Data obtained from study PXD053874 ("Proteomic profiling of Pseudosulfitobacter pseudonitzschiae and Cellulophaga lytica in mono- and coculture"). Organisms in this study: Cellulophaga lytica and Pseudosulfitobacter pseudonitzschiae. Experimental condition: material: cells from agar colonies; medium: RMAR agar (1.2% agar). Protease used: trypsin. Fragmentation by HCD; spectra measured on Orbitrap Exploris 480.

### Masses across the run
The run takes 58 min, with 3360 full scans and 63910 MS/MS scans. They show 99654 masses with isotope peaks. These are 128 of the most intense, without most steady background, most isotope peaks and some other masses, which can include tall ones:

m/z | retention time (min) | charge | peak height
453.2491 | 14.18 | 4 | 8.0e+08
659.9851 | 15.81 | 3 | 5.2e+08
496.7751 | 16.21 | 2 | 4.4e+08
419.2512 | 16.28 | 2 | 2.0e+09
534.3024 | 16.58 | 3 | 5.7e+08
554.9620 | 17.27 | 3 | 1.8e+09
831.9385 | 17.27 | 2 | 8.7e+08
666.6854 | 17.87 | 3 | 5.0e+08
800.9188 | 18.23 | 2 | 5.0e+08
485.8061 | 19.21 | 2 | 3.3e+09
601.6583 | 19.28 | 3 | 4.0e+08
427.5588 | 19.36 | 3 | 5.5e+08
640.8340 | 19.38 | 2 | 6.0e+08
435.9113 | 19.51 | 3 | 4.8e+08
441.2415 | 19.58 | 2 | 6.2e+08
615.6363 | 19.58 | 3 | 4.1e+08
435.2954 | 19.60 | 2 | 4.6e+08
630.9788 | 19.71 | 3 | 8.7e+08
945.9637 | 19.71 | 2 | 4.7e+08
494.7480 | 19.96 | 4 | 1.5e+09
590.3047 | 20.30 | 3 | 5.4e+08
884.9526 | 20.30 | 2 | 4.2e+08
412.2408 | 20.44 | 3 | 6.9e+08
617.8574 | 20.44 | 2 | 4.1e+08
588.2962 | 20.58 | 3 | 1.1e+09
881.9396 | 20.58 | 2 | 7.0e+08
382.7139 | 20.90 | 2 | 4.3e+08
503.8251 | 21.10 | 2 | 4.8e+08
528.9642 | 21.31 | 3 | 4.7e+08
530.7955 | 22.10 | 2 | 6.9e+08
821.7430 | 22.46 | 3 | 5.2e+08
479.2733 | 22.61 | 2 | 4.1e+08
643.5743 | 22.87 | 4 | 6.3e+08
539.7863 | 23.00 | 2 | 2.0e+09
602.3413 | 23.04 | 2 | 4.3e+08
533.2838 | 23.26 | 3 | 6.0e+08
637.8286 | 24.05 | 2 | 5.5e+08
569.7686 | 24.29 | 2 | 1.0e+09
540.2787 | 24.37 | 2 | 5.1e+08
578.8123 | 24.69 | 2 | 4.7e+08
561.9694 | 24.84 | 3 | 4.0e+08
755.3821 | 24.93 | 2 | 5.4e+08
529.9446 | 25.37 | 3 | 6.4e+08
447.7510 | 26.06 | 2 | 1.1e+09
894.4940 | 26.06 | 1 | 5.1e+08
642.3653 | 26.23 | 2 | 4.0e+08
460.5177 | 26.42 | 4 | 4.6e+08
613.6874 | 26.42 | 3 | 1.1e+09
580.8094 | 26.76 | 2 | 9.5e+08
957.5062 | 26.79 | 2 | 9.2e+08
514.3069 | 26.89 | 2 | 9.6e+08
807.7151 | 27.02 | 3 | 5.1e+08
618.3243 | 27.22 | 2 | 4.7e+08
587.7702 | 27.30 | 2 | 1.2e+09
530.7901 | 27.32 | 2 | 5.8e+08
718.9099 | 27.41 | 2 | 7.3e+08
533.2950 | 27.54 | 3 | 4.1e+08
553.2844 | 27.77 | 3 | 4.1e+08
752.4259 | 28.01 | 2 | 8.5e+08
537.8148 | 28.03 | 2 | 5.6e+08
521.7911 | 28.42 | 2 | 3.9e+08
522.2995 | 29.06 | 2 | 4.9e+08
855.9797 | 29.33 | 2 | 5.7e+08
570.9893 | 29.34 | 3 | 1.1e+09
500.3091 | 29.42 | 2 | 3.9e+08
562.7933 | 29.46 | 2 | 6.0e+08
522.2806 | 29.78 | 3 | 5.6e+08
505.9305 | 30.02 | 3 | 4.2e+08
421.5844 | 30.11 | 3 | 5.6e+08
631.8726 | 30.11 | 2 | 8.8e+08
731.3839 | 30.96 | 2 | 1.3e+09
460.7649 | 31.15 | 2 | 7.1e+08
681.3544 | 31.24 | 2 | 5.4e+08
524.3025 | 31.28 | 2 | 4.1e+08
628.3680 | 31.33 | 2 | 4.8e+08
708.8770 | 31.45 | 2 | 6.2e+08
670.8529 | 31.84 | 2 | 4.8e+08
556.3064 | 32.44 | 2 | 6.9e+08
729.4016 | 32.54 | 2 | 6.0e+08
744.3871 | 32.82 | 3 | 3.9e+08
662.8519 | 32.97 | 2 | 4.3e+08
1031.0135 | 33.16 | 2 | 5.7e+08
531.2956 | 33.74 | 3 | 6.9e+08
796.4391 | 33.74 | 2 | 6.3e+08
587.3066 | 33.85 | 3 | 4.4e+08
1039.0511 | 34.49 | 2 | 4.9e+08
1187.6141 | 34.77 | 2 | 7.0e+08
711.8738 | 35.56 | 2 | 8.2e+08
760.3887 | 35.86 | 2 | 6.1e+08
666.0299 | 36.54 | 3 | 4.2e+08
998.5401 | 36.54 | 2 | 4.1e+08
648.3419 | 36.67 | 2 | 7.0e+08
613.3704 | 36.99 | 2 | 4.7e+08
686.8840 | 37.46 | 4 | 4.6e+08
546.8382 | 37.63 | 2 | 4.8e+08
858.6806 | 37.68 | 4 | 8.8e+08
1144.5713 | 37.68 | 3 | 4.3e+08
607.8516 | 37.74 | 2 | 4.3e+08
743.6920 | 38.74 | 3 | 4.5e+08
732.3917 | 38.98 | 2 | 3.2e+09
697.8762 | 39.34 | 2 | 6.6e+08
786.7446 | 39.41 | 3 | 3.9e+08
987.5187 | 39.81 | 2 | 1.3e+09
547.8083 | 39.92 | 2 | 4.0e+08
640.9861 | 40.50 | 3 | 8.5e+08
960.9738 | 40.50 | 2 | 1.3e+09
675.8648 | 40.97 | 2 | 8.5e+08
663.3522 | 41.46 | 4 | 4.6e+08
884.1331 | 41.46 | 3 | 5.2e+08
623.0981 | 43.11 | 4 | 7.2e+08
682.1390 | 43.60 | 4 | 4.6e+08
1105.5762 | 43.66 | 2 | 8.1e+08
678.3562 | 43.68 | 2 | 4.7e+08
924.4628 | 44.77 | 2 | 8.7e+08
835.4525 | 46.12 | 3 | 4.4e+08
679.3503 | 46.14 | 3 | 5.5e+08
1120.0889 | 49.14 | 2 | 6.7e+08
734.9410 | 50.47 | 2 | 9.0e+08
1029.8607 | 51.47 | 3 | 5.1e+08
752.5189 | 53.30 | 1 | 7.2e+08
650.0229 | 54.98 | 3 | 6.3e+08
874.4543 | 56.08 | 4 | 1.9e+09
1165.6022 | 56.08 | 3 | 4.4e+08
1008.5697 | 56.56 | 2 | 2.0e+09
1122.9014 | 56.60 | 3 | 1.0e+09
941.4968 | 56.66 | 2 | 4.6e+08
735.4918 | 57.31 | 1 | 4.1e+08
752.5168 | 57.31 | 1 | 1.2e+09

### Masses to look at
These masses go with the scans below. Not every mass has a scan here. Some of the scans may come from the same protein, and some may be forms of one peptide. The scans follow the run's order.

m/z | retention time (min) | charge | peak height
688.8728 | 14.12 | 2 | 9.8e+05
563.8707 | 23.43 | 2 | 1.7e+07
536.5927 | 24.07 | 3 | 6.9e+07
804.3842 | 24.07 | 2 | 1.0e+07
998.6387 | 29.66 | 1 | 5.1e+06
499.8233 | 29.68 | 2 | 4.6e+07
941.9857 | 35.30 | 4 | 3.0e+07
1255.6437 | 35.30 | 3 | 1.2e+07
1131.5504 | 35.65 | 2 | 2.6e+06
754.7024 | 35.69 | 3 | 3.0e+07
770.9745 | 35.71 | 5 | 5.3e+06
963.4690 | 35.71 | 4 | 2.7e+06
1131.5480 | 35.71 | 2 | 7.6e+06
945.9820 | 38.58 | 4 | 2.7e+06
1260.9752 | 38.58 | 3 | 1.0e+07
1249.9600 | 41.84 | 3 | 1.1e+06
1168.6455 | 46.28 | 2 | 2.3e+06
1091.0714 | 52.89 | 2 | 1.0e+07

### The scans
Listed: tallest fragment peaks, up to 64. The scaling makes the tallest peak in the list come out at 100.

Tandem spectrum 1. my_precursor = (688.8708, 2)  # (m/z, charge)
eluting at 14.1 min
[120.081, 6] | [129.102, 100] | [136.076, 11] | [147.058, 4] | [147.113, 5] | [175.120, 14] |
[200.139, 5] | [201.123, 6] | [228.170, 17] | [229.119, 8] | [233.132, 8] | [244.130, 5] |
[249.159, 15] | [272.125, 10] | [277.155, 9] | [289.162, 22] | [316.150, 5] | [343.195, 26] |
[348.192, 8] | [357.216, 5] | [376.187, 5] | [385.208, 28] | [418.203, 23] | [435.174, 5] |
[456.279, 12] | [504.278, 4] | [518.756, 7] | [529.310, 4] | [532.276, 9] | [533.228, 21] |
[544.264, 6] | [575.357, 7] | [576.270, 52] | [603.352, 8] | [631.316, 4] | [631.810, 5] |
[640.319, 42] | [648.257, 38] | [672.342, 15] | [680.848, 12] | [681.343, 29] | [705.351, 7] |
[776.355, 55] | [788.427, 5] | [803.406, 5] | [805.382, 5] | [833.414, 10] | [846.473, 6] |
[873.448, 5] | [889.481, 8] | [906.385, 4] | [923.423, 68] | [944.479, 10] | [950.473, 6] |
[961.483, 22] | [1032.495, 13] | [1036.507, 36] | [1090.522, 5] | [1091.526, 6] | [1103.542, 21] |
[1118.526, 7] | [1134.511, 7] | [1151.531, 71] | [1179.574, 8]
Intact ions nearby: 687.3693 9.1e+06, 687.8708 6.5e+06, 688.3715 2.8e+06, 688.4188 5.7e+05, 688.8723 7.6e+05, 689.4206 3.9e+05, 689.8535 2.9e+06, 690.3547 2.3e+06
Putative peptide: unknown

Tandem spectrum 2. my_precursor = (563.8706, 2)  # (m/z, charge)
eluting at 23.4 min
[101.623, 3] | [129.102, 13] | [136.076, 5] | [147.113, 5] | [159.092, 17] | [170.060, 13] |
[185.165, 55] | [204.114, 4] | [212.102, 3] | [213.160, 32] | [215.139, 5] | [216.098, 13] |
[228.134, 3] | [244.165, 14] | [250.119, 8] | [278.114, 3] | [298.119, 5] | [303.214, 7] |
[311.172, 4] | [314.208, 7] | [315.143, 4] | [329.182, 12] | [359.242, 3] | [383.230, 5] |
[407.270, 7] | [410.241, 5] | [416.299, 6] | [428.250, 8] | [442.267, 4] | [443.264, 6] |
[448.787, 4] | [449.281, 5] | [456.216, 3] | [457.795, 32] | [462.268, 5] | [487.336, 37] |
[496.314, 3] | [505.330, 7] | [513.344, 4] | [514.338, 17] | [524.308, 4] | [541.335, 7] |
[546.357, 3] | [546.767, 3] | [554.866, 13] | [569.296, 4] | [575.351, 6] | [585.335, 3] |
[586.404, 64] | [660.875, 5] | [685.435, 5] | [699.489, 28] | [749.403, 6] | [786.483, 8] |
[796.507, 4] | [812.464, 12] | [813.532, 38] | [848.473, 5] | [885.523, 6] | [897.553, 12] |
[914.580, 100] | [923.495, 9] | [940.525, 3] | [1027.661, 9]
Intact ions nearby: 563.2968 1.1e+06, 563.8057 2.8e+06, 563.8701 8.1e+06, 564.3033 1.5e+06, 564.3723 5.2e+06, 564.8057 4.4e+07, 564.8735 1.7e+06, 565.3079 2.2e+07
Putative peptide: VLTNLVAIRK - 0.99
Protein: 3-deoxy-8-phosphooctulonate synthase (Celly_2269, F0RG98)
Ion assignments:
* 914.58 = y8
* 586.40 = y5
* 185.17 = a2
* 813.53 = y7
* 487.34 = y4
* 213.16 = b2
* 457.80 = y8++
* 699.49 = y6
* 514.34 = y9++
* 129.10 = y1-H2O
* 554.87 = prec-H2O++
* 216.10 = internal TN
* 329.18 = internal LTN
* 897.55 = y8-NH3
* 1027.66 = y9
* 428.25 = b4
* 541.34 = b5
* 505.33 = y9-H2O++
* 314.21 = b3
* 407.27 = y7++
* 303.21 = y2
* 416.30 = y3
* 147.11 = y1
* 449.28 = y8-NH3++
* 215.14 = internal LT
* 410.24 = b4-H2O
* 796.51 = y7-NH3
* 442.27 = internal LTNL
* 448.79 = y8-H2O++
* 311.17 = internal LTN-H2O
* 513.34 = a5
* 524.31 = b5-NH3
* 228.13 = internal NL

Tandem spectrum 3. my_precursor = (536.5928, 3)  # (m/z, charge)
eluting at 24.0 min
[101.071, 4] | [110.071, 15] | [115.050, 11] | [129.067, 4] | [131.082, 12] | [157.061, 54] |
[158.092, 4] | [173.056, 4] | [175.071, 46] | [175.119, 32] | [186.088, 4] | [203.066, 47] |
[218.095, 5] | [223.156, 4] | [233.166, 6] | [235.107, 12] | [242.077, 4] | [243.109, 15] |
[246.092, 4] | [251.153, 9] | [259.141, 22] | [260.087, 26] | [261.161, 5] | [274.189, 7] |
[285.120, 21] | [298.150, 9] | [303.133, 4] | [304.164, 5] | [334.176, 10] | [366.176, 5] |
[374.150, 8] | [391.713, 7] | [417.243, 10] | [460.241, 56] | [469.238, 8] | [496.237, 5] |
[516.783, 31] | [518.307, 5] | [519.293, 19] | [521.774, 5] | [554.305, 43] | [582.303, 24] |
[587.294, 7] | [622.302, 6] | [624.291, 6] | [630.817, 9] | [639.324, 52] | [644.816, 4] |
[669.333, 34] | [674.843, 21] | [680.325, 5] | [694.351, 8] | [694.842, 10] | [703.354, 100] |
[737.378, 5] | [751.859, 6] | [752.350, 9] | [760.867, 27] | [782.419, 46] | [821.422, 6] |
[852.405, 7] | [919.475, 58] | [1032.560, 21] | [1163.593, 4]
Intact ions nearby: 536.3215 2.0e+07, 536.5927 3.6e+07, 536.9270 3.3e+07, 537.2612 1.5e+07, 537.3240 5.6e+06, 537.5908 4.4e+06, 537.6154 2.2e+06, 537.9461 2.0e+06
Putative peptide: SDGANMLHLDHLER - 0.99
Protein: 3-deoxy-8-phosphooctulonate synthase (Celly_2269, F0RG98)
Ion assignments:
* 703.35 = y12++
* 919.48 = y7
* 460.24 = y7++
* 639.32 = y10++
* 203.07 = b2
* 175.07 = a2
* 782.42 = y6
* 554.31 = y4
* 669.33 = y5
* 175.12 = y1
* 516.78 = y8++
* 760.87 = y13++
* 260.09 = b3
* 582.30 = y9++
* 674.84 = y11++
* 1032.56 = y8
* 110.07 = imm H
* 243.11 = internal GAN
* 417.24 = y3
* 694.84 = y12-NH3++
* 251.15 = internal LH
* 630.82 = y10-NH3++
* 752.35 = y13-NH3++
* 469.24 = y12+++
* 694.35 = y12-H2O++
* 374.15 = internal GANM
* 391.71 = y6++
* 751.86 = y13-H2O++
* 304.16 = y2
* 218.10 = internal NM-CO
* 366.18 = internal HLD
* 496.24 = internal NMLH
* 1163.59 = y9
* 173.06 = internal DG
* 246.09 = internal NM
* 223.16 = internal LH-CO
* 101.07 = internal GA-CO
* 242.08 = b3-H2O
* 186.09 = internal AN
* 158.09 = y1-NH3
* 129.07 = internal GA

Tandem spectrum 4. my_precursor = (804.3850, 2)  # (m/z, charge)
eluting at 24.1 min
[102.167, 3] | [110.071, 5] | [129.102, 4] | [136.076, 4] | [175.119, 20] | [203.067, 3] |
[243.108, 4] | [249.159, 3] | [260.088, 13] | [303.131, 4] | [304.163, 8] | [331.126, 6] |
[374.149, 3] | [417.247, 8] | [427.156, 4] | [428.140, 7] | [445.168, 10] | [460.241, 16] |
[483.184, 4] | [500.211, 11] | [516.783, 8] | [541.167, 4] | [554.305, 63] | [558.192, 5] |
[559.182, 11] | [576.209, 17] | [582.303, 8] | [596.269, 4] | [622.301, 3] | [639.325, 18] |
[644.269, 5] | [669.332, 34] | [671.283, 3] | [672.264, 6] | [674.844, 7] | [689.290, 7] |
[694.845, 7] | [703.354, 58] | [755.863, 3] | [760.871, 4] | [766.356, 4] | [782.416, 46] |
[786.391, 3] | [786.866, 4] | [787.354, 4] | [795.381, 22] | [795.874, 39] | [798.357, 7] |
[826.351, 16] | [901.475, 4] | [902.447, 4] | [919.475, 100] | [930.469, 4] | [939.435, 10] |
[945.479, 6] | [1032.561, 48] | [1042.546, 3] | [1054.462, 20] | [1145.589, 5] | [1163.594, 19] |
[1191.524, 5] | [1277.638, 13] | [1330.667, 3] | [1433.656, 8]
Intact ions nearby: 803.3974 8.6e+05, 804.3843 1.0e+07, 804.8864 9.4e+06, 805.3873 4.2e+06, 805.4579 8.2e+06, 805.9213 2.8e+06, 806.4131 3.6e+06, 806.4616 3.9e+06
The same neutral mass as scan 3, at another charge and at about the same time. Shared peaks include that scan's y8, y8++, y9, y9++, y10++, y11++, y12++ and y13++.
Putative peptide: SDGANMLHLDHLER - 0.99
Protein: 3-deoxy-8-phosphooctulonate synthase (Celly_2269, F0RG98)
Ion assignments:
* 919.48 = y7
* 554.31 = y4
* 703.35 = y12++
* 1032.56 = y8
* 782.42 = y6
* 795.87 = prec-NH3++
* 669.33 = y5
* 795.38 = prec-H2O++
* 1054.46 = b10
* 175.12 = y1
* 1163.59 = y9
* 639.33 = y10++
* 576.21 = b6
* 826.35 = b8
* 460.24 = y7++
* 1277.64 = y10
* 260.09 = b3
* 559.18 = b6-NH3
* 939.44 = b9
* 445.17 = b5
* 582.30 = y9++
* 417.25 = y3
* 304.16 = y2
* 516.78 = y8++
* 1433.66 = b13
* 674.84 = y11++
* 428.14 = b5-NH3
* 798.36 = a8
* 694.85 = y12-NH3++
* 689.29 = b7
* 672.26 = b7-NH3
* 331.13 = b4
* 1145.59 = y9-H2O
* 1191.52 = b11
* 110.07 = imm H
* 760.87 = y13++
* 303.13 = a4
* 427.16 = b5-H2O
* 243.11 = internal GAN
* 902.45 = y7-NH3
* 596.27 = b11++
* 203.07 = b2
* 671.28 = b7-H2O
* 1330.67 = y11-H2O
* 374.15 = internal GANM

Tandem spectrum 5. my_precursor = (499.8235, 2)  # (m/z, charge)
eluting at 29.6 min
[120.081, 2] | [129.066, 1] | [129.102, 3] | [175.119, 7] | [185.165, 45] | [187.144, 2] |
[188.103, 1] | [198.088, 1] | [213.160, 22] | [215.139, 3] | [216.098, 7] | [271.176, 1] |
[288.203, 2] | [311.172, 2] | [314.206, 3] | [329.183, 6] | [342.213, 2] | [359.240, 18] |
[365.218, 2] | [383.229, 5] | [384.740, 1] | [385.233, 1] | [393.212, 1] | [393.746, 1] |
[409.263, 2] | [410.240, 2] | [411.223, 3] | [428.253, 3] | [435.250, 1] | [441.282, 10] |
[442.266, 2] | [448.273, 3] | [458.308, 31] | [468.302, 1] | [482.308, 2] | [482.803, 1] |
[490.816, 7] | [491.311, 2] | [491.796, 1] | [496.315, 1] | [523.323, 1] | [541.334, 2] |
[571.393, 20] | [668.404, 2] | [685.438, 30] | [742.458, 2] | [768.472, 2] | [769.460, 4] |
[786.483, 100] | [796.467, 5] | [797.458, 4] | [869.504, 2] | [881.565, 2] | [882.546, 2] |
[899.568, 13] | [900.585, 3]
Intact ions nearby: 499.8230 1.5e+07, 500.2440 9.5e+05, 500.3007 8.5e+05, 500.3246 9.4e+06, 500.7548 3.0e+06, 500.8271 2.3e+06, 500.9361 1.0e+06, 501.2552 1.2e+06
Compared with scan 2, the neutral mass is about 128.09 Da lighter. Shared peaks include scan 2's b2, b3, b4 and b5. Shifted by that mass: scan 2's y2 to 175.12 (y1 here), y3 to 288.20 (y2 here), y4 to 359.24 (y3 here), y5 to 458.31 (y4 here), y6 to 571.39 (y5 here).
Putative peptide: VLTNLVAIR - 0.99
Protein: 3-deoxy-8-phosphooctulonate synthase (Celly_2269, F0RG98)
Ion assignments:
* 786.48 = y7
* 185.17 = a2
* 458.31 = y4
* 685.44 = y6
* 213.16 = b2
* 571.39 = y5
* 359.24 = y3
* 899.57 = y8
* 441.28 = y4-NH3
* 216.10 = internal TN
* 175.12 = y1
* 490.82 = prec-H2O++
* 329.18 = internal LTN
* 769.46 = y7-NH3
* 411.22 = b4-NH3
* 215.14 = internal LT
* 314.21 = b3
* 428.25 = b4
* 491.31 = prec-NH3++
* 881.57 = y8-H2O
* 882.55 = y8-NH3
* 288.20 = y2
* 768.47 = y7-H2O
* 442.27 = internal LTNL
* 187.14 = internal LT-CO
* 410.24 = b4-H2O
* 668.40 = y6-NH3
* 541.33 = b5
* 342.21 = y3-NH3
* 311.17 = internal LTN-H2O
* 385.23 = y7-NH3++
* 393.75 = y7++
* 523.32 = b5-H2O
* 271.18 = y2-NH3
* 384.74 = y7-H2O++
* 198.09 = internal TN-H2O
* 188.10 = internal TN-CO

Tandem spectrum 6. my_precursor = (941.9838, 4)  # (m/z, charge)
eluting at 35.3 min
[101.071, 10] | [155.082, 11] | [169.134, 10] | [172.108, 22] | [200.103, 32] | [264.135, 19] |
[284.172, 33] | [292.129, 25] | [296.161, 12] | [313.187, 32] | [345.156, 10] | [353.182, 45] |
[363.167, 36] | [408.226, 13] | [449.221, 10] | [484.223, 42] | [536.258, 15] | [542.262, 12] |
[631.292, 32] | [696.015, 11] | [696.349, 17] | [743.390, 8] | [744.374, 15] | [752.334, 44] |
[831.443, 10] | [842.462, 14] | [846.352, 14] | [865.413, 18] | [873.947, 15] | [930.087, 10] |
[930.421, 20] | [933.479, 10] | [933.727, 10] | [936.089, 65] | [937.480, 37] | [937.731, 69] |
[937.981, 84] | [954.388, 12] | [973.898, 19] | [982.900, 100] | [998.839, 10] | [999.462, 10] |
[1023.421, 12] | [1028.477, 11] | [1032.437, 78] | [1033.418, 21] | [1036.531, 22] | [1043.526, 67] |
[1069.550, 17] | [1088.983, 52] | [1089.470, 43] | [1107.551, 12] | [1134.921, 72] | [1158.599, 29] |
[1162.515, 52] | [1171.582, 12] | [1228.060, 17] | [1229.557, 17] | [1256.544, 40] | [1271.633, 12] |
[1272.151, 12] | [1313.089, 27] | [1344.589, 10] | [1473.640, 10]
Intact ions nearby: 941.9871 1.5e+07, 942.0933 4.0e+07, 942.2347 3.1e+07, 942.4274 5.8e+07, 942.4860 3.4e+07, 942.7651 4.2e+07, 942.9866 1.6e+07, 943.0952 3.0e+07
Putative peptide: QYAPVVLDVTHSLQQPNQSSGVTGGRPDMIETIAR - 0.90
Protein: 3-deoxy-8-phosphooctulonate synthase (Celly_2269, F0RG98)
Ion assignments:
* 937.98 = y18++
* 1134.92 = y32+++
* 937.73 = prec-NH3++++
* 1043.53 = y20++
* 937.48 = prec-H2O++++
* 363.17 = b3
* 1158.60 = y33+++
* 292.13 = b2
* 1036.53 = y29+++
* 264.14 = a2
* 696.35 = y20+++ iso1
* 1069.55 = y30+++
* 873.95 = y17++
* 408.23 = y7-H2O++
* 542.26 = b5-NH3
* 1107.55 = y21++
* 1171.58 = y22++
* 1271.63 = y24++
* 696.02 = y20+++
* 831.44 = b15-H2O++
* 101.07 = a1
* 998.84 = y28+++
* 345.16 = b3-H2O
Probably mixed in: QALGMFLVGTDSMEDSNYISEHDHK, charge 3, m/z 942.09; its peaks: b2 200.10, y2 284.17, b3 313.19, y4 536.26, y6 752.33, y7 865.41, y8 1028.48, y10 1229.56, y11 1344.59

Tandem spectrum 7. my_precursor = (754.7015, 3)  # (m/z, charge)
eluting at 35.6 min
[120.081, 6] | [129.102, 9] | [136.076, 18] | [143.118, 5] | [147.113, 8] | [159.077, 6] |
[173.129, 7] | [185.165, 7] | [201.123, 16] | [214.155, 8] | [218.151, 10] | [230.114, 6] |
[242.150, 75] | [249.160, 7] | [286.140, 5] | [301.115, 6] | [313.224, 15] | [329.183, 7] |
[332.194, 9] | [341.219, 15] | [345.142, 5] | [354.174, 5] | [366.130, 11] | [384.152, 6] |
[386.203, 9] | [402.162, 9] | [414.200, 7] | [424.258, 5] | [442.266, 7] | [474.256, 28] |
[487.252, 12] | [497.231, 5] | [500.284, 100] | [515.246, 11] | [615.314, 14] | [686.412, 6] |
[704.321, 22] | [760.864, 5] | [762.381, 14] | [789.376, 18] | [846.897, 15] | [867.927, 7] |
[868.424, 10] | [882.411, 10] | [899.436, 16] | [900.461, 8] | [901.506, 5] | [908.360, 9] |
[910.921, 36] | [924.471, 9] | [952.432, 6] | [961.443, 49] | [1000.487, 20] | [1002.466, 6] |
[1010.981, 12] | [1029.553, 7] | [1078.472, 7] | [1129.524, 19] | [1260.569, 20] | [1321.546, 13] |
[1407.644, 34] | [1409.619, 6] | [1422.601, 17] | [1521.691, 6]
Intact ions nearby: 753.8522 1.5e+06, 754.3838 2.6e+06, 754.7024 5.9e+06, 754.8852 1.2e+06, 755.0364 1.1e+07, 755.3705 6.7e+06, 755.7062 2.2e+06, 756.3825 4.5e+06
Putative peptide: AGIVTGADGIFMETHFDPANAK - 0.99
Protein: 3-deoxy-8-phosphooctulonate synthase (Celly_2269, F0RG98)
Ion assignments:
* 500.28 = y5
* 242.15 = b3
* 961.44 = y18++
* 910.92 = y17++
* 1407.64 = y12
* 704.32 = y12++
* 1260.57 = y11
* 1000.49 = y9
* 1129.52 = y10
* 789.38 = y14++
* 201.12 = y2-NH3
* 899.44 = y8
* 341.22 = b4
* 313.22 = a4
* 846.90 = y15++
* 762.38 = y7
* 615.31 = y6
* 1010.98 = y19++
* 882.41 = y16++
* 218.15 = y2
* 332.19 = y3
* 129.10 = y1-H2O
* 386.20 = y4-NH3
* 147.11 = y1
* 214.16 = a3
* 442.27 = b5
* 329.18 = internal VTGA
* 1002.47 = y19-NH3++
* 230.11 = internal TGA
* 952.43 = y18-H2O++
* 159.08 = internal TG
* 120.08 = imm F
* 301.12 = internal GADG
* 424.26 = b5-H2O
* 345.14 = internal TGAD
* 760.86 = y13++
* 286.14 = internal DGI

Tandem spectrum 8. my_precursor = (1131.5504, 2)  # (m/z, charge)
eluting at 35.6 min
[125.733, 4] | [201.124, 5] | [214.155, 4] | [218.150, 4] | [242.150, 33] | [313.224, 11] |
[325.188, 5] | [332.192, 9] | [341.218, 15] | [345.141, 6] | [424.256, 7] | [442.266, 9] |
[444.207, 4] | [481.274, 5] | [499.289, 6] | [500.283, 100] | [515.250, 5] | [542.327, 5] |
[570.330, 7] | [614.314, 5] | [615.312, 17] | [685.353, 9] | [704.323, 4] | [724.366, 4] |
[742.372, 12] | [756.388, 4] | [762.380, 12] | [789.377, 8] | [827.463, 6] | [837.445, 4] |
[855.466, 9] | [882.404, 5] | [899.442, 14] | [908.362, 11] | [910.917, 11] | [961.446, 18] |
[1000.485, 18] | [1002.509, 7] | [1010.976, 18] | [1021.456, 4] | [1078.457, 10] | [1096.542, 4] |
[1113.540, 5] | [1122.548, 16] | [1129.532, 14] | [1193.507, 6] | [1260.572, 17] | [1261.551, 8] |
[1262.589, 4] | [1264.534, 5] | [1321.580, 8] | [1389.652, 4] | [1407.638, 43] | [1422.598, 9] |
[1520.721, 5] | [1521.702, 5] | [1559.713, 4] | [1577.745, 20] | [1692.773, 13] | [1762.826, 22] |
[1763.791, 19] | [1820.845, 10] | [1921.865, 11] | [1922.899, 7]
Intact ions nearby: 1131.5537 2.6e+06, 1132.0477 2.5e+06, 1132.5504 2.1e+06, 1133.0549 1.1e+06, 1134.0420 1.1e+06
The same neutral mass as scan 7, at another charge and at about the same time. Shared peaks include that scan's y11, y12, y12++, y14++, y16++, y17++, y18++ and y19++.
Putative peptide: AGIVTGADGIFMETHFDPANAK - 0.99
Protein: 3-deoxy-8-phosphooctulonate synthase (Celly_2269, F0RG98)
Ion assignments:
* 500.28 = y5
* 1407.64 = y12
* 242.15 = b3
* 1762.83 = b17
* 1577.75 = y14
* 1763.79 = y16
* 1000.49 = y9
* 961.45 = y18++
* 1010.98 = y19++
* 1260.57 = y11
* 615.31 = y6
* 1122.55 = prec-H2O++
* 341.22 = b4
* 899.44 = y8
* 1129.53 = y10
* 1692.77 = y15
* 762.38 = y7
* 742.37 = b9
* 1921.87 = y18
* 910.92 = y17++
* 313.22 = a4
* 1820.85 = y17
* 442.27 = b5
* 332.19 = y3
* 855.47 = b10
* 685.35 = b8
* 789.38 = y14++
* 570.33 = b7
* 424.26 = b5-H2O
* 499.29 = b6
* 827.46 = a10
* 345.14 = internal TGAD
* 542.33 = a7
* 1520.72 = y13
* 481.27 = b6-H2O
* 201.12 = y2-NH3
* 882.40 = y16++
* 218.15 = y2
* 704.32 = y12++
* 837.45 = b10-H2O
* 724.37 = b9-H2O
* 214.16 = a3

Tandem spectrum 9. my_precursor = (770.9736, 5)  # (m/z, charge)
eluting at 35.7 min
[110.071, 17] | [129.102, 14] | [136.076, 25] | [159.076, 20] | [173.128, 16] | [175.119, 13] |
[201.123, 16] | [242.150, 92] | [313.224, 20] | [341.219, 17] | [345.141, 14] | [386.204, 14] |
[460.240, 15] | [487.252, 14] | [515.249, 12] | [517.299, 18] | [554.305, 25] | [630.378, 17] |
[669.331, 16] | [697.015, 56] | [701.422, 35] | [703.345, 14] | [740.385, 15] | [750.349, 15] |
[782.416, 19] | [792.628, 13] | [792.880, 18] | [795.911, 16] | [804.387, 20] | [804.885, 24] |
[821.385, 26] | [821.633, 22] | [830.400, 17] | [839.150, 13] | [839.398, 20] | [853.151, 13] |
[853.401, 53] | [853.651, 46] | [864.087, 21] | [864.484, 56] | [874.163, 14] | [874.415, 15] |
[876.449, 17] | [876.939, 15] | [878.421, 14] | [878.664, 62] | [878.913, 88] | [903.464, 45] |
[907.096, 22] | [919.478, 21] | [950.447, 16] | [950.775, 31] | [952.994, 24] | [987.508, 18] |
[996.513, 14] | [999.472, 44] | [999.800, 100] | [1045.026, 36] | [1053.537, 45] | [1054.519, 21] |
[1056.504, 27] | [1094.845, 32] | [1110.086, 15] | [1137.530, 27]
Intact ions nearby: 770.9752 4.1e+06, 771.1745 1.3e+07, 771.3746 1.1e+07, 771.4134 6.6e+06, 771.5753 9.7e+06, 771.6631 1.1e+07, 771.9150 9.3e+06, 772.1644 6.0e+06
Compared with scan 3, the neutral mass is about 2243.08 Da heavier. The peaks in common include that scan's y1, y4, y5, y6, y7, y7++ and y12++.
Putative peptide: AGIVTGADGIFMETHFDPANAKSDGANMLHLDHLER - 0.90
Protein: 3-deoxy-8-phosphooctulonate synthase (Celly_2269, F0RG98)
Ion assignments:
* 999.80 = y26+++ iso1
* 242.15 = b3
* 697.02 = y19+++
* 999.47 = y26+++
* 1045.03 = y19++
* 950.78 = y25+++ iso1
* 554.31 = y4
* 804.89 = y14++ iso1
* 919.48 = y7
* 313.22 = a4
* 804.39 = y14++
* 782.42 = y6
* 341.22 = b4
* 110.07 = imm H
* 669.33 = y5
* 950.45 = y25+++
* 460.24 = y7++
* 703.35 = y12++
* 345.14 = internal TGAD
* 175.12 = y1

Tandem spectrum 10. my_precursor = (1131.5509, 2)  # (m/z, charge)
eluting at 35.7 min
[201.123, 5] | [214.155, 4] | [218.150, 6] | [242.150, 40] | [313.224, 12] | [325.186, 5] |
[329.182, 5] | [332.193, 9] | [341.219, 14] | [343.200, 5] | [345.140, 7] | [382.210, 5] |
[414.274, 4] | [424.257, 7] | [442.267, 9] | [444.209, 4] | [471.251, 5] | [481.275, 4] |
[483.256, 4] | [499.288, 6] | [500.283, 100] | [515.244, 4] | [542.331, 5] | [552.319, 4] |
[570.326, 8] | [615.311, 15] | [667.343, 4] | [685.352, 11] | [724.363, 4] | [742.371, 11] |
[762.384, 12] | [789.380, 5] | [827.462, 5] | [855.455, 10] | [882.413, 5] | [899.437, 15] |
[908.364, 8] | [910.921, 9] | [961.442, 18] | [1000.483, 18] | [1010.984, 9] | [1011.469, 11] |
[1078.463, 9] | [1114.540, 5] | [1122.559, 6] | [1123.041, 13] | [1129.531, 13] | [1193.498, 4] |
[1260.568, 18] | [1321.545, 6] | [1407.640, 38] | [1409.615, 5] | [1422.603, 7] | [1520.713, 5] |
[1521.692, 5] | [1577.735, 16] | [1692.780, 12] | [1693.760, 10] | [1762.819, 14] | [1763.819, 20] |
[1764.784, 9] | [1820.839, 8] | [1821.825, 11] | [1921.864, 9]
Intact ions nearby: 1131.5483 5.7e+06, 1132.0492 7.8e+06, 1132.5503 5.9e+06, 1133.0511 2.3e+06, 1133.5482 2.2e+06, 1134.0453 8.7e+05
Same precursor as scan 8 and at about the same time. The peaks in common include that scan's y15, y16, y16++, y17, y17++, y18, y18++ and y19++.
Putative peptide: AGIVTGADGIFMETHFDPANAK - 0.99
Protein: 3-deoxy-8-phosphooctulonate synthase (Celly_2269, F0RG98)
Ion assignments:
* 500.28 = y5
* 242.15 = b3
* 1407.64 = y12
* 1763.82 = y16
* 1000.48 = y9
* 961.44 = y18++
* 1260.57 = y11
* 1577.74 = y14
* 615.31 = y6
* 899.44 = y8
* 1762.82 = b17
* 341.22 = b4
* 1123.04 = prec-NH3++
* 1129.53 = y10
* 1692.78 = y15
* 313.22 = a4
* 762.38 = y7
* 742.37 = b9
* 685.35 = b8
* 855.46 = b10
* 442.27 = b5
* 1010.98 = y19++
* 910.92 = y17++
* 1921.86 = y18
* 332.19 = y3
* 570.33 = b7
* 1820.84 = y17
* 345.14 = internal TGAD
* 424.26 = b5-H2O
* 499.29 = b6
* 1122.56 = prec-H2O++
* 218.15 = y2
* 329.18 = internal VTGA
* 827.46 = a10
* 882.41 = y16++
* 789.38 = y14++
* 201.12 = y2-NH3
* 542.33 = a7
* 1520.71 = y13
* 214.16 = a3
* 667.34 = b8-H2O
* 552.32 = b7-H2O
* 481.28 = b6-H2O
* 724.36 = b9-H2O
* 483.26 = y5-NH3
* 414.27 = a5

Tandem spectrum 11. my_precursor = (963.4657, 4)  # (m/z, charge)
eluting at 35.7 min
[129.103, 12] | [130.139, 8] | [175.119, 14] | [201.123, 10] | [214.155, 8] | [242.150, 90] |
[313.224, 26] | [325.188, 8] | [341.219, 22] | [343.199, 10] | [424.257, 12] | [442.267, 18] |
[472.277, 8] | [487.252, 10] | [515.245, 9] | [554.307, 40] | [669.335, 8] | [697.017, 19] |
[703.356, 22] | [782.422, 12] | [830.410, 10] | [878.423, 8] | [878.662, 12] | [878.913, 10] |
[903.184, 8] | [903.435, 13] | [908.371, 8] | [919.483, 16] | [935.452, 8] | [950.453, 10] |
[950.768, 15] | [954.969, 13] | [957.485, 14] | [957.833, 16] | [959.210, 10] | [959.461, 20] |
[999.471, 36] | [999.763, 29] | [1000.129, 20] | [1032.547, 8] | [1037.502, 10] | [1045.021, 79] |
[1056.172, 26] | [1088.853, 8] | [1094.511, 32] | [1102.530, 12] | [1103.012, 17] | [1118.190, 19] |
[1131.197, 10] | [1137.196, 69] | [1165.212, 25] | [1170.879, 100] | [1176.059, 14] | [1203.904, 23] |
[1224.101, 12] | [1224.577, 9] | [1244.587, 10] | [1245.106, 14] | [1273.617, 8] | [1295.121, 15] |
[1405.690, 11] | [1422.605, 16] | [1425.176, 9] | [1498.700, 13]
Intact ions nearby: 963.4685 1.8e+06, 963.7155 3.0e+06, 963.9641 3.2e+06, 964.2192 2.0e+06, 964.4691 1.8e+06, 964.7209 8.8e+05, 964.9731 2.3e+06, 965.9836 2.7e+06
The same neutral mass as scan 9, at another charge and at about the same time. The peaks in common include that scan's y5, y6, y7, y12++, y19++, y19+++, y25+++ and y26+++.
Putative peptide: AGIVTGADGIFMETHFDPANAKSDGANMLHLDHLER - 0.99
Protein: 3-deoxy-8-phosphooctulonate synthase (Celly_2269, F0RG98)
Ion assignments:
* 1170.88 = y32+++
* 242.15 = b3
* 1045.02 = y19++
* 1137.20 = y31+++
* 554.31 = y4
* 999.47 = y26+++
* 1094.51 = y29+++
* 1056.17 = y28+++
* 313.22 = a4
* 1203.90 = y33+++
* 341.22 = b4
* 703.36 = y12++
* 959.46 = prec-NH3++++ iso1
* 697.02 = y19+++
* 1118.19 = y30+++
* 442.27 = b5
* 919.48 = y7
* 1295.12 = y23++
* 175.12 = y1
* 1176.06 = y21++
* 1498.70 = y26++
* 903.44 = y33++++ iso1
* 782.42 = y6
* 1102.53 = y20++
* 424.26 = b5-H2O
* 1405.69 = y12
* 950.45 = y25+++
* 201.12 = internal VT
* 1244.59 = y22++
* 959.21 = prec-NH3++++
* 1425.18 = y25++
* 214.16 = a3
* 903.18 = y33++++
* 1032.55 = y8
* 669.34 = y5

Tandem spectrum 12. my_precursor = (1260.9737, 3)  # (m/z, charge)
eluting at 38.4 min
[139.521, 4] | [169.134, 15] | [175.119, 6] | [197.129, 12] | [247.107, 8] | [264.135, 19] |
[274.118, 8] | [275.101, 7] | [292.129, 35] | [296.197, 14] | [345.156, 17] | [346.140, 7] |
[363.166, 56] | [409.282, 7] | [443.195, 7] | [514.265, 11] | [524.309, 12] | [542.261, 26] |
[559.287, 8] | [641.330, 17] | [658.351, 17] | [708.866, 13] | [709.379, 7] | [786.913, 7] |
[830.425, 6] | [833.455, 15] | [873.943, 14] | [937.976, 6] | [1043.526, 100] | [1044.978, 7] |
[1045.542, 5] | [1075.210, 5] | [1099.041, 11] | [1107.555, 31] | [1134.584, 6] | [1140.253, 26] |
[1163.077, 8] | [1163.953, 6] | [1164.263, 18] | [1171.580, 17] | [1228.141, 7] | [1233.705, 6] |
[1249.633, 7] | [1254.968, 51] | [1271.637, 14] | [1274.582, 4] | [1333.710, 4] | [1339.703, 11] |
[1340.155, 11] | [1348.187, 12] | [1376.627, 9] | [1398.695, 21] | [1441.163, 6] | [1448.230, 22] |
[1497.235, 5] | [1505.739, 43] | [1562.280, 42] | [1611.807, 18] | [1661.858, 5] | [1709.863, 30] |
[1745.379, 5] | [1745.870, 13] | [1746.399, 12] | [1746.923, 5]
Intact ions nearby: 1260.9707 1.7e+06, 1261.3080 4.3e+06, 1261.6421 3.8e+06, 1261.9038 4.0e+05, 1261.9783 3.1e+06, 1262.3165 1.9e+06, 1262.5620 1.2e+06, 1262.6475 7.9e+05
Compared with scan 6, this peptide measures about 15.99 Da heavier. Shared peaks include that scan's b2, b3, y17++, y18++, y20++, y21++, y22++ and y24++. Moved by the same mass, divided by the ion's charge: scan 6's y32+++ to 1140.25.
Putative peptide: QYAPVVLDVTH[+15.9949]SLQQPNQSSGVTGGRPDMIETIAR - 0.99
Protein: 3-deoxy-8-phosphooctulonate synthase (Celly_2269, F0RG98)
Ion assignments:
* 1043.53 = y20++
* 363.17 = b3
* 1254.97 = prec-H2O+++
* 1505.74 = y28++
* 1562.28 = y29++
* 292.13 = b2
* 1107.56 = y21++
* 1709.86 = y32++
* 542.26 = b5-NH3
* 1140.25 = y32+++
* 1448.23 = y27++
* 1398.70 = y26++
* 264.14 = a2
* 1611.81 = y30++
* 641.33 = b6-NH3
* 345.16 = b3-H2O
* 658.35 = b6
* 1171.58 = y22++
* 169.13 = internal PV-CO
* 833.46 = y7
* 296.20 = internal PVV
* 873.94 = y17++
* 1271.64 = y24++
* 708.87 = y13++
* 1745.87 = y33++ iso1
* 524.31 = internal PVVLD
* 197.13 = internal PV
* 1348.19 = y25++
* 514.27 = y9-H2O++
* 1099.04 = y21-NH3++
* 559.29 = b5
* 274.12 = b2-H2O
* 1163.08 = y22-NH3++
* 1228.14 = y23++
* 443.20 = b4-NH3
* 786.91 = y15++
* 275.10 = b2-NH3
* 409.28 = internal PVVL
* 346.14 = b3-NH3
* 830.43 = y16++
* 937.98 = y18++
* 175.12 = y1
* 1745.38 = y33++
* 1045.54 = y9
* 1497.24 = y28-NH3++

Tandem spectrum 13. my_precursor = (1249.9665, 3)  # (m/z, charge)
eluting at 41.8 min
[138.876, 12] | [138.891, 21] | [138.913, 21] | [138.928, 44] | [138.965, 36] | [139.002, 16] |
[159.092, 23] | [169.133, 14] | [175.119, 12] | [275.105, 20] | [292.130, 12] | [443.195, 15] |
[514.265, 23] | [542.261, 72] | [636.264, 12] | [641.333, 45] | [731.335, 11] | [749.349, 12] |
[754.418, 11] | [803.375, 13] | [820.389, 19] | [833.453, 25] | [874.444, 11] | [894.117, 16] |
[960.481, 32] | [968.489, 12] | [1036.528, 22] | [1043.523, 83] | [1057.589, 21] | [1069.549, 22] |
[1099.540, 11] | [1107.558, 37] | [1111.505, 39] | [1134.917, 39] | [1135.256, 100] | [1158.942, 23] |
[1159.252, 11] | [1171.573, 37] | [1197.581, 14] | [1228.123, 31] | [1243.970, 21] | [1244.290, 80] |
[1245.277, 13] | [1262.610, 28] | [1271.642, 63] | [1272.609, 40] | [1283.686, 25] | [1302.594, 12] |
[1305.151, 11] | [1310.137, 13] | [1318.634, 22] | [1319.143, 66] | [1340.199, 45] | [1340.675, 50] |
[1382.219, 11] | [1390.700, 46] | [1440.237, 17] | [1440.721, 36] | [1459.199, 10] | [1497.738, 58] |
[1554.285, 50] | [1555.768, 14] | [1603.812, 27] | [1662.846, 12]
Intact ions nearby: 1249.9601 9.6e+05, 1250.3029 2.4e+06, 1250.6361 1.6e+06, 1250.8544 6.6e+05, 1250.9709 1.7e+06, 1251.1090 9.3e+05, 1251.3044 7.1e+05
Against scan 6, the neutral mass is about 17.03 Da lighter. The peaks in common include scan 6's y20++, y21++, y22++, y24++ and y32+++. Moved by the same mass: that scan's b2 to 275.11.
Putative peptide: [-17.0265]-QYAPVVLDVTHSLQQPNQSSGVTGGRPDMIETIAR - 0.90
Protein: 3-deoxy-8-phosphooctulonate synthase (Celly_2269, F0RG98)
Ion assignments:
* 1135.26 = y32+++ iso1
* 1043.52 = y20++
* 1244.29 = prec-NH3+++
* 542.26 = b5
* 1271.64 = y24++
* 1497.74 = y28++
* 1554.29 = y29++
* 1390.70 = y26++
* 641.33 = b6
* 1134.92 = y32+++
* 1107.56 = y21++
* 1171.57 = y22++
* 1228.12 = y23++
* 1262.61 = y24-H2O++
* 1603.81 = y30++
* 833.45 = y7
* 514.27 = y9-H2O++
* 1069.55 = b10
* 1036.53 = b19-NH3++
* 1243.97 = prec-H2O+++
* 275.11 = b2
* 1440.24 = y27++
* 443.20 = b4
* 1555.77 = y15-NH3
* 175.12 = y1
* 1662.85 = b15
* 754.42 = b7

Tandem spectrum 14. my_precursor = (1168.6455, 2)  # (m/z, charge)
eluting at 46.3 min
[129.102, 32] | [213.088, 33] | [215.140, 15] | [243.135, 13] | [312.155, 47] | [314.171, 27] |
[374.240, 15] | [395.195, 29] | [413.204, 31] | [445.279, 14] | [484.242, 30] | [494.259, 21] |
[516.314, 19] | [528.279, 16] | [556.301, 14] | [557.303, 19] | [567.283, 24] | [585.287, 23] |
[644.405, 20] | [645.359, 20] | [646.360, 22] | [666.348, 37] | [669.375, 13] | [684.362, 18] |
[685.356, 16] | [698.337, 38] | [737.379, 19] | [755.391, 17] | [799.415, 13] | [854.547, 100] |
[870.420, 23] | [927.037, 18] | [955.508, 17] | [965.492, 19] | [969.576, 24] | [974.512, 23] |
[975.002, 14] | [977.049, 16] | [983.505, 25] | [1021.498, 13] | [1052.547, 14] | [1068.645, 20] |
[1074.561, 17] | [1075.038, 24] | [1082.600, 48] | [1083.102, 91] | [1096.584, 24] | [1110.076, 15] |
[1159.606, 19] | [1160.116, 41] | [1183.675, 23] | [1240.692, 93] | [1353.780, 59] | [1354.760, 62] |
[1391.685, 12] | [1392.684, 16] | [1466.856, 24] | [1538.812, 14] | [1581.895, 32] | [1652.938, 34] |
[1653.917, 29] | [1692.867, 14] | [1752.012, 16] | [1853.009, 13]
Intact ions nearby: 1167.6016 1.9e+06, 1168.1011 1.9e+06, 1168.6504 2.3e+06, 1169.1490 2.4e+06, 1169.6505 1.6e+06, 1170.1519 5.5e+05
Putative peptide: unknown

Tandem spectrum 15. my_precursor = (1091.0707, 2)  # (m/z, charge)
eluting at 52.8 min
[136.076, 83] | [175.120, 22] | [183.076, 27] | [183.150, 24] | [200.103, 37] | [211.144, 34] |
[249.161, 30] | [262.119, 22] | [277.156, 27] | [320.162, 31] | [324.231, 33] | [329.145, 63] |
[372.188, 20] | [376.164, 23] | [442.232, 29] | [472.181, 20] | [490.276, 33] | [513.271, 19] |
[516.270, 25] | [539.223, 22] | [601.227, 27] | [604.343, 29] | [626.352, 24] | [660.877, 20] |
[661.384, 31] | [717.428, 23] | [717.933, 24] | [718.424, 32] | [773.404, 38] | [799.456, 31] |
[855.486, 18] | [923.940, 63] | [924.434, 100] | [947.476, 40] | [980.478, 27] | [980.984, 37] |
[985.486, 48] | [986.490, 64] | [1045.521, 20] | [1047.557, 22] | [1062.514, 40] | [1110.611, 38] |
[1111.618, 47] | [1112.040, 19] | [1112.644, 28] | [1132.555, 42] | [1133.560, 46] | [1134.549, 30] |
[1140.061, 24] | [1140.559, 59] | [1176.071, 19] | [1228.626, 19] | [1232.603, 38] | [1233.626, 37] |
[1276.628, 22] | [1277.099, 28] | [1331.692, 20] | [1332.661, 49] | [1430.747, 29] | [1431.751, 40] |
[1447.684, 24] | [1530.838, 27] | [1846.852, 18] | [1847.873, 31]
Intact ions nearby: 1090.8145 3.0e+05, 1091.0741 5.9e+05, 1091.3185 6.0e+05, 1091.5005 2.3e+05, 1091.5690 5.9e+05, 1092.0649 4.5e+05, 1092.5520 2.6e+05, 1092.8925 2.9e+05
Putative peptide: NFNYLVVVDAVGNTMLQQR - 0.90
Protein: Adenine DNA glycosylase (Celly_1027, F0RE94)
Ion assignments:
* 136.08 = imm Y
* 1431.75 = y13 iso1
* 947.48 = y8
* 1232.60 = y11
* 1430.75 = y13
* 376.16 = b3
* 539.22 = b4
* 262.12 = b2
* 175.12 = y1
* 1331.69 = y12
Probably mixed in: AQEIAIENKLPIIYLVDSAGVYLPMQDEIFPDKEHFGR, charge 4, m/z 1090.57; its peaks: b2 200.10, b3 329.15, b4 442.23, b5 513.27, y4 516.27, b6 626.35, y6 773.40, y8 985.49, y9 1132.56

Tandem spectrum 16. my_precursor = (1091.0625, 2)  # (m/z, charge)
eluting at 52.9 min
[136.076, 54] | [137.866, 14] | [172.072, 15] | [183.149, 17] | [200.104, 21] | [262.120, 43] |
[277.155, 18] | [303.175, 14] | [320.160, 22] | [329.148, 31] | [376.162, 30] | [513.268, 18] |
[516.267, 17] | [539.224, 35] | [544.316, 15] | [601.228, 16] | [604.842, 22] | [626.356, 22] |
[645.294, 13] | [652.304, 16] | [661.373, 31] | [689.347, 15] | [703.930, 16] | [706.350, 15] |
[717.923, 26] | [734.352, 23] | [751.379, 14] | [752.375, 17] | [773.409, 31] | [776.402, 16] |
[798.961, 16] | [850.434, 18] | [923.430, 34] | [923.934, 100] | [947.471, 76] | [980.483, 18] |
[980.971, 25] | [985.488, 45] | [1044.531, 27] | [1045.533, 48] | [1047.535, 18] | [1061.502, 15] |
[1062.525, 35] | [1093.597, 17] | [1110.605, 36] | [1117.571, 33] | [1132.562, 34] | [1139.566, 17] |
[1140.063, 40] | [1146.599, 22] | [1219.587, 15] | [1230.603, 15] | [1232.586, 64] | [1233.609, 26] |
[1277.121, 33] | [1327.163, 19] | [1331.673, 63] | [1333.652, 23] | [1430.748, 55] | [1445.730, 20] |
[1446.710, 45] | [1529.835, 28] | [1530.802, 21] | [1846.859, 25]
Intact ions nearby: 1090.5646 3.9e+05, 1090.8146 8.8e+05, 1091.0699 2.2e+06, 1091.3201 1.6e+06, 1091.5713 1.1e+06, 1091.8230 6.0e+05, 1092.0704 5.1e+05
The same precursor as scan 15 and at about the same time. Shared peaks include scan 15's b2, b3, b4, y8, y11, y12 and y13.
Putative peptide: NFNYLVVVDAVGNTMLQQR - 0.99
Protein: Adenine DNA glycosylase (Celly_1027, F0RE94)
Ion assignments:
* 947.47 = y8
* 1232.59 = y11
* 1331.67 = y12
* 1430.75 = y13
* 136.08 = imm Y
* 262.12 = b2
* 539.22 = b4
* 1117.57 = y10
* 376.16 = b3
* 1529.84 = y14
* 734.35 = b6-NH3
* 850.43 = b7
* 1047.54 = b9-NH3
* 652.30 = b5
* 776.40 = y6
* 544.32 = y4
* 303.18 = y2
* 751.38 = b6
Probably mixed in: AQEIAIENKLPIIYLVDSAGVYLPMQDEIFPDKEHFGR, charge 4, m/z 1090.57; its peaks: b2 200.10, b5 513.27, y4 516.27, y6 773.41, y8 985.49

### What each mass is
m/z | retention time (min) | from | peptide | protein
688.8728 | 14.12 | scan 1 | unknown | -
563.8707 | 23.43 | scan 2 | VLTNLVAIRK | 3-deoxy-8-phosphooctulonate synthase (F0RG98)
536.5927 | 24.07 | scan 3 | SDGANMLHLDHLER | 3-deoxy-8-phosphooctulonate synthase (F0RG98)
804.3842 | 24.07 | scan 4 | SDGANMLHLDHLER | 3-deoxy-8-phosphooctulonate synthase (F0RG98)
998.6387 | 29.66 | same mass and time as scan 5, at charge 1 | VLTNLVAIR | 3-deoxy-8-phosphooctulonate synthase (F0RG98)
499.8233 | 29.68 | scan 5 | VLTNLVAIR | 3-deoxy-8-phosphooctulonate synthase (F0RG98)
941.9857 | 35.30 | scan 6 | QYAPVVLDVTHSLQQPNQSSGVTGGRPDMIETIAR | 3-deoxy-8-phosphooctulonate synthase (F0RG98)
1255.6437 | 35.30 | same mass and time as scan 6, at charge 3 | QYAPVVLDVTHSLQQPNQSSGVTGGRPDMIETIAR | 3-deoxy-8-phosphooctulonate synthase (F0RG98)
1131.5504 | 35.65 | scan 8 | AGIVTGADGIFMETHFDPANAK | 3-deoxy-8-phosphooctulonate synthase (F0RG98)
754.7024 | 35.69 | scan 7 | AGIVTGADGIFMETHFDPANAK | 3-deoxy-8-phosphooctulonate synthase (F0RG98)
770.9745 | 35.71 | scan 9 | AGIVTGADGIFMETHFDPANAKSDGANMLHLDHLER | 3-deoxy-8-phosphooctulonate synthase (F0RG98)
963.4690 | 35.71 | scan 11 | AGIVTGADGIFMETHFDPANAKSDGANMLHLDHLER | 3-deoxy-8-phosphooctulonate synthase (F0RG98)
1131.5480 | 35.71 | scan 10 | AGIVTGADGIFMETHFDPANAK | 3-deoxy-8-phosphooctulonate synthase (F0RG98)
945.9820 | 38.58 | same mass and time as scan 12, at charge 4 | QYAPVVLDVTH[+15.9949]SLQQPNQSSGVTGGRPDMIETIAR | 3-deoxy-8-phosphooctulonate synthase (F0RG98)
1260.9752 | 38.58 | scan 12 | QYAPVVLDVTH[+15.9949]SLQQPNQSSGVTGGRPDMIETIAR | 3-deoxy-8-phosphooctulonate synthase (F0RG98)
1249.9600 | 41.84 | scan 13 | [-17.0265]-QYAPVVLDVTHSLQQPNQSSGVTGGRPDMIETIAR | 3-deoxy-8-phosphooctulonate synthase (F0RG98)
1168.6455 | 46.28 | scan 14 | unknown | -
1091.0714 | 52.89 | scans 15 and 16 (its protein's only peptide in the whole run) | NFNYLVVVDAVGNTMLQQR | Adenine DNA glycosylase (F0RE94) (rests on one peptide)

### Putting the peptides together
- Scans 2, 3, 4, 5, 6, 7, 8, 9, 10, 11, 12 and 13: 6 peptides of 3-deoxy-8-phosphooctulonate synthase (Celly_2269, F0RG98). These scans cover residues 187-267 of its 273 residues.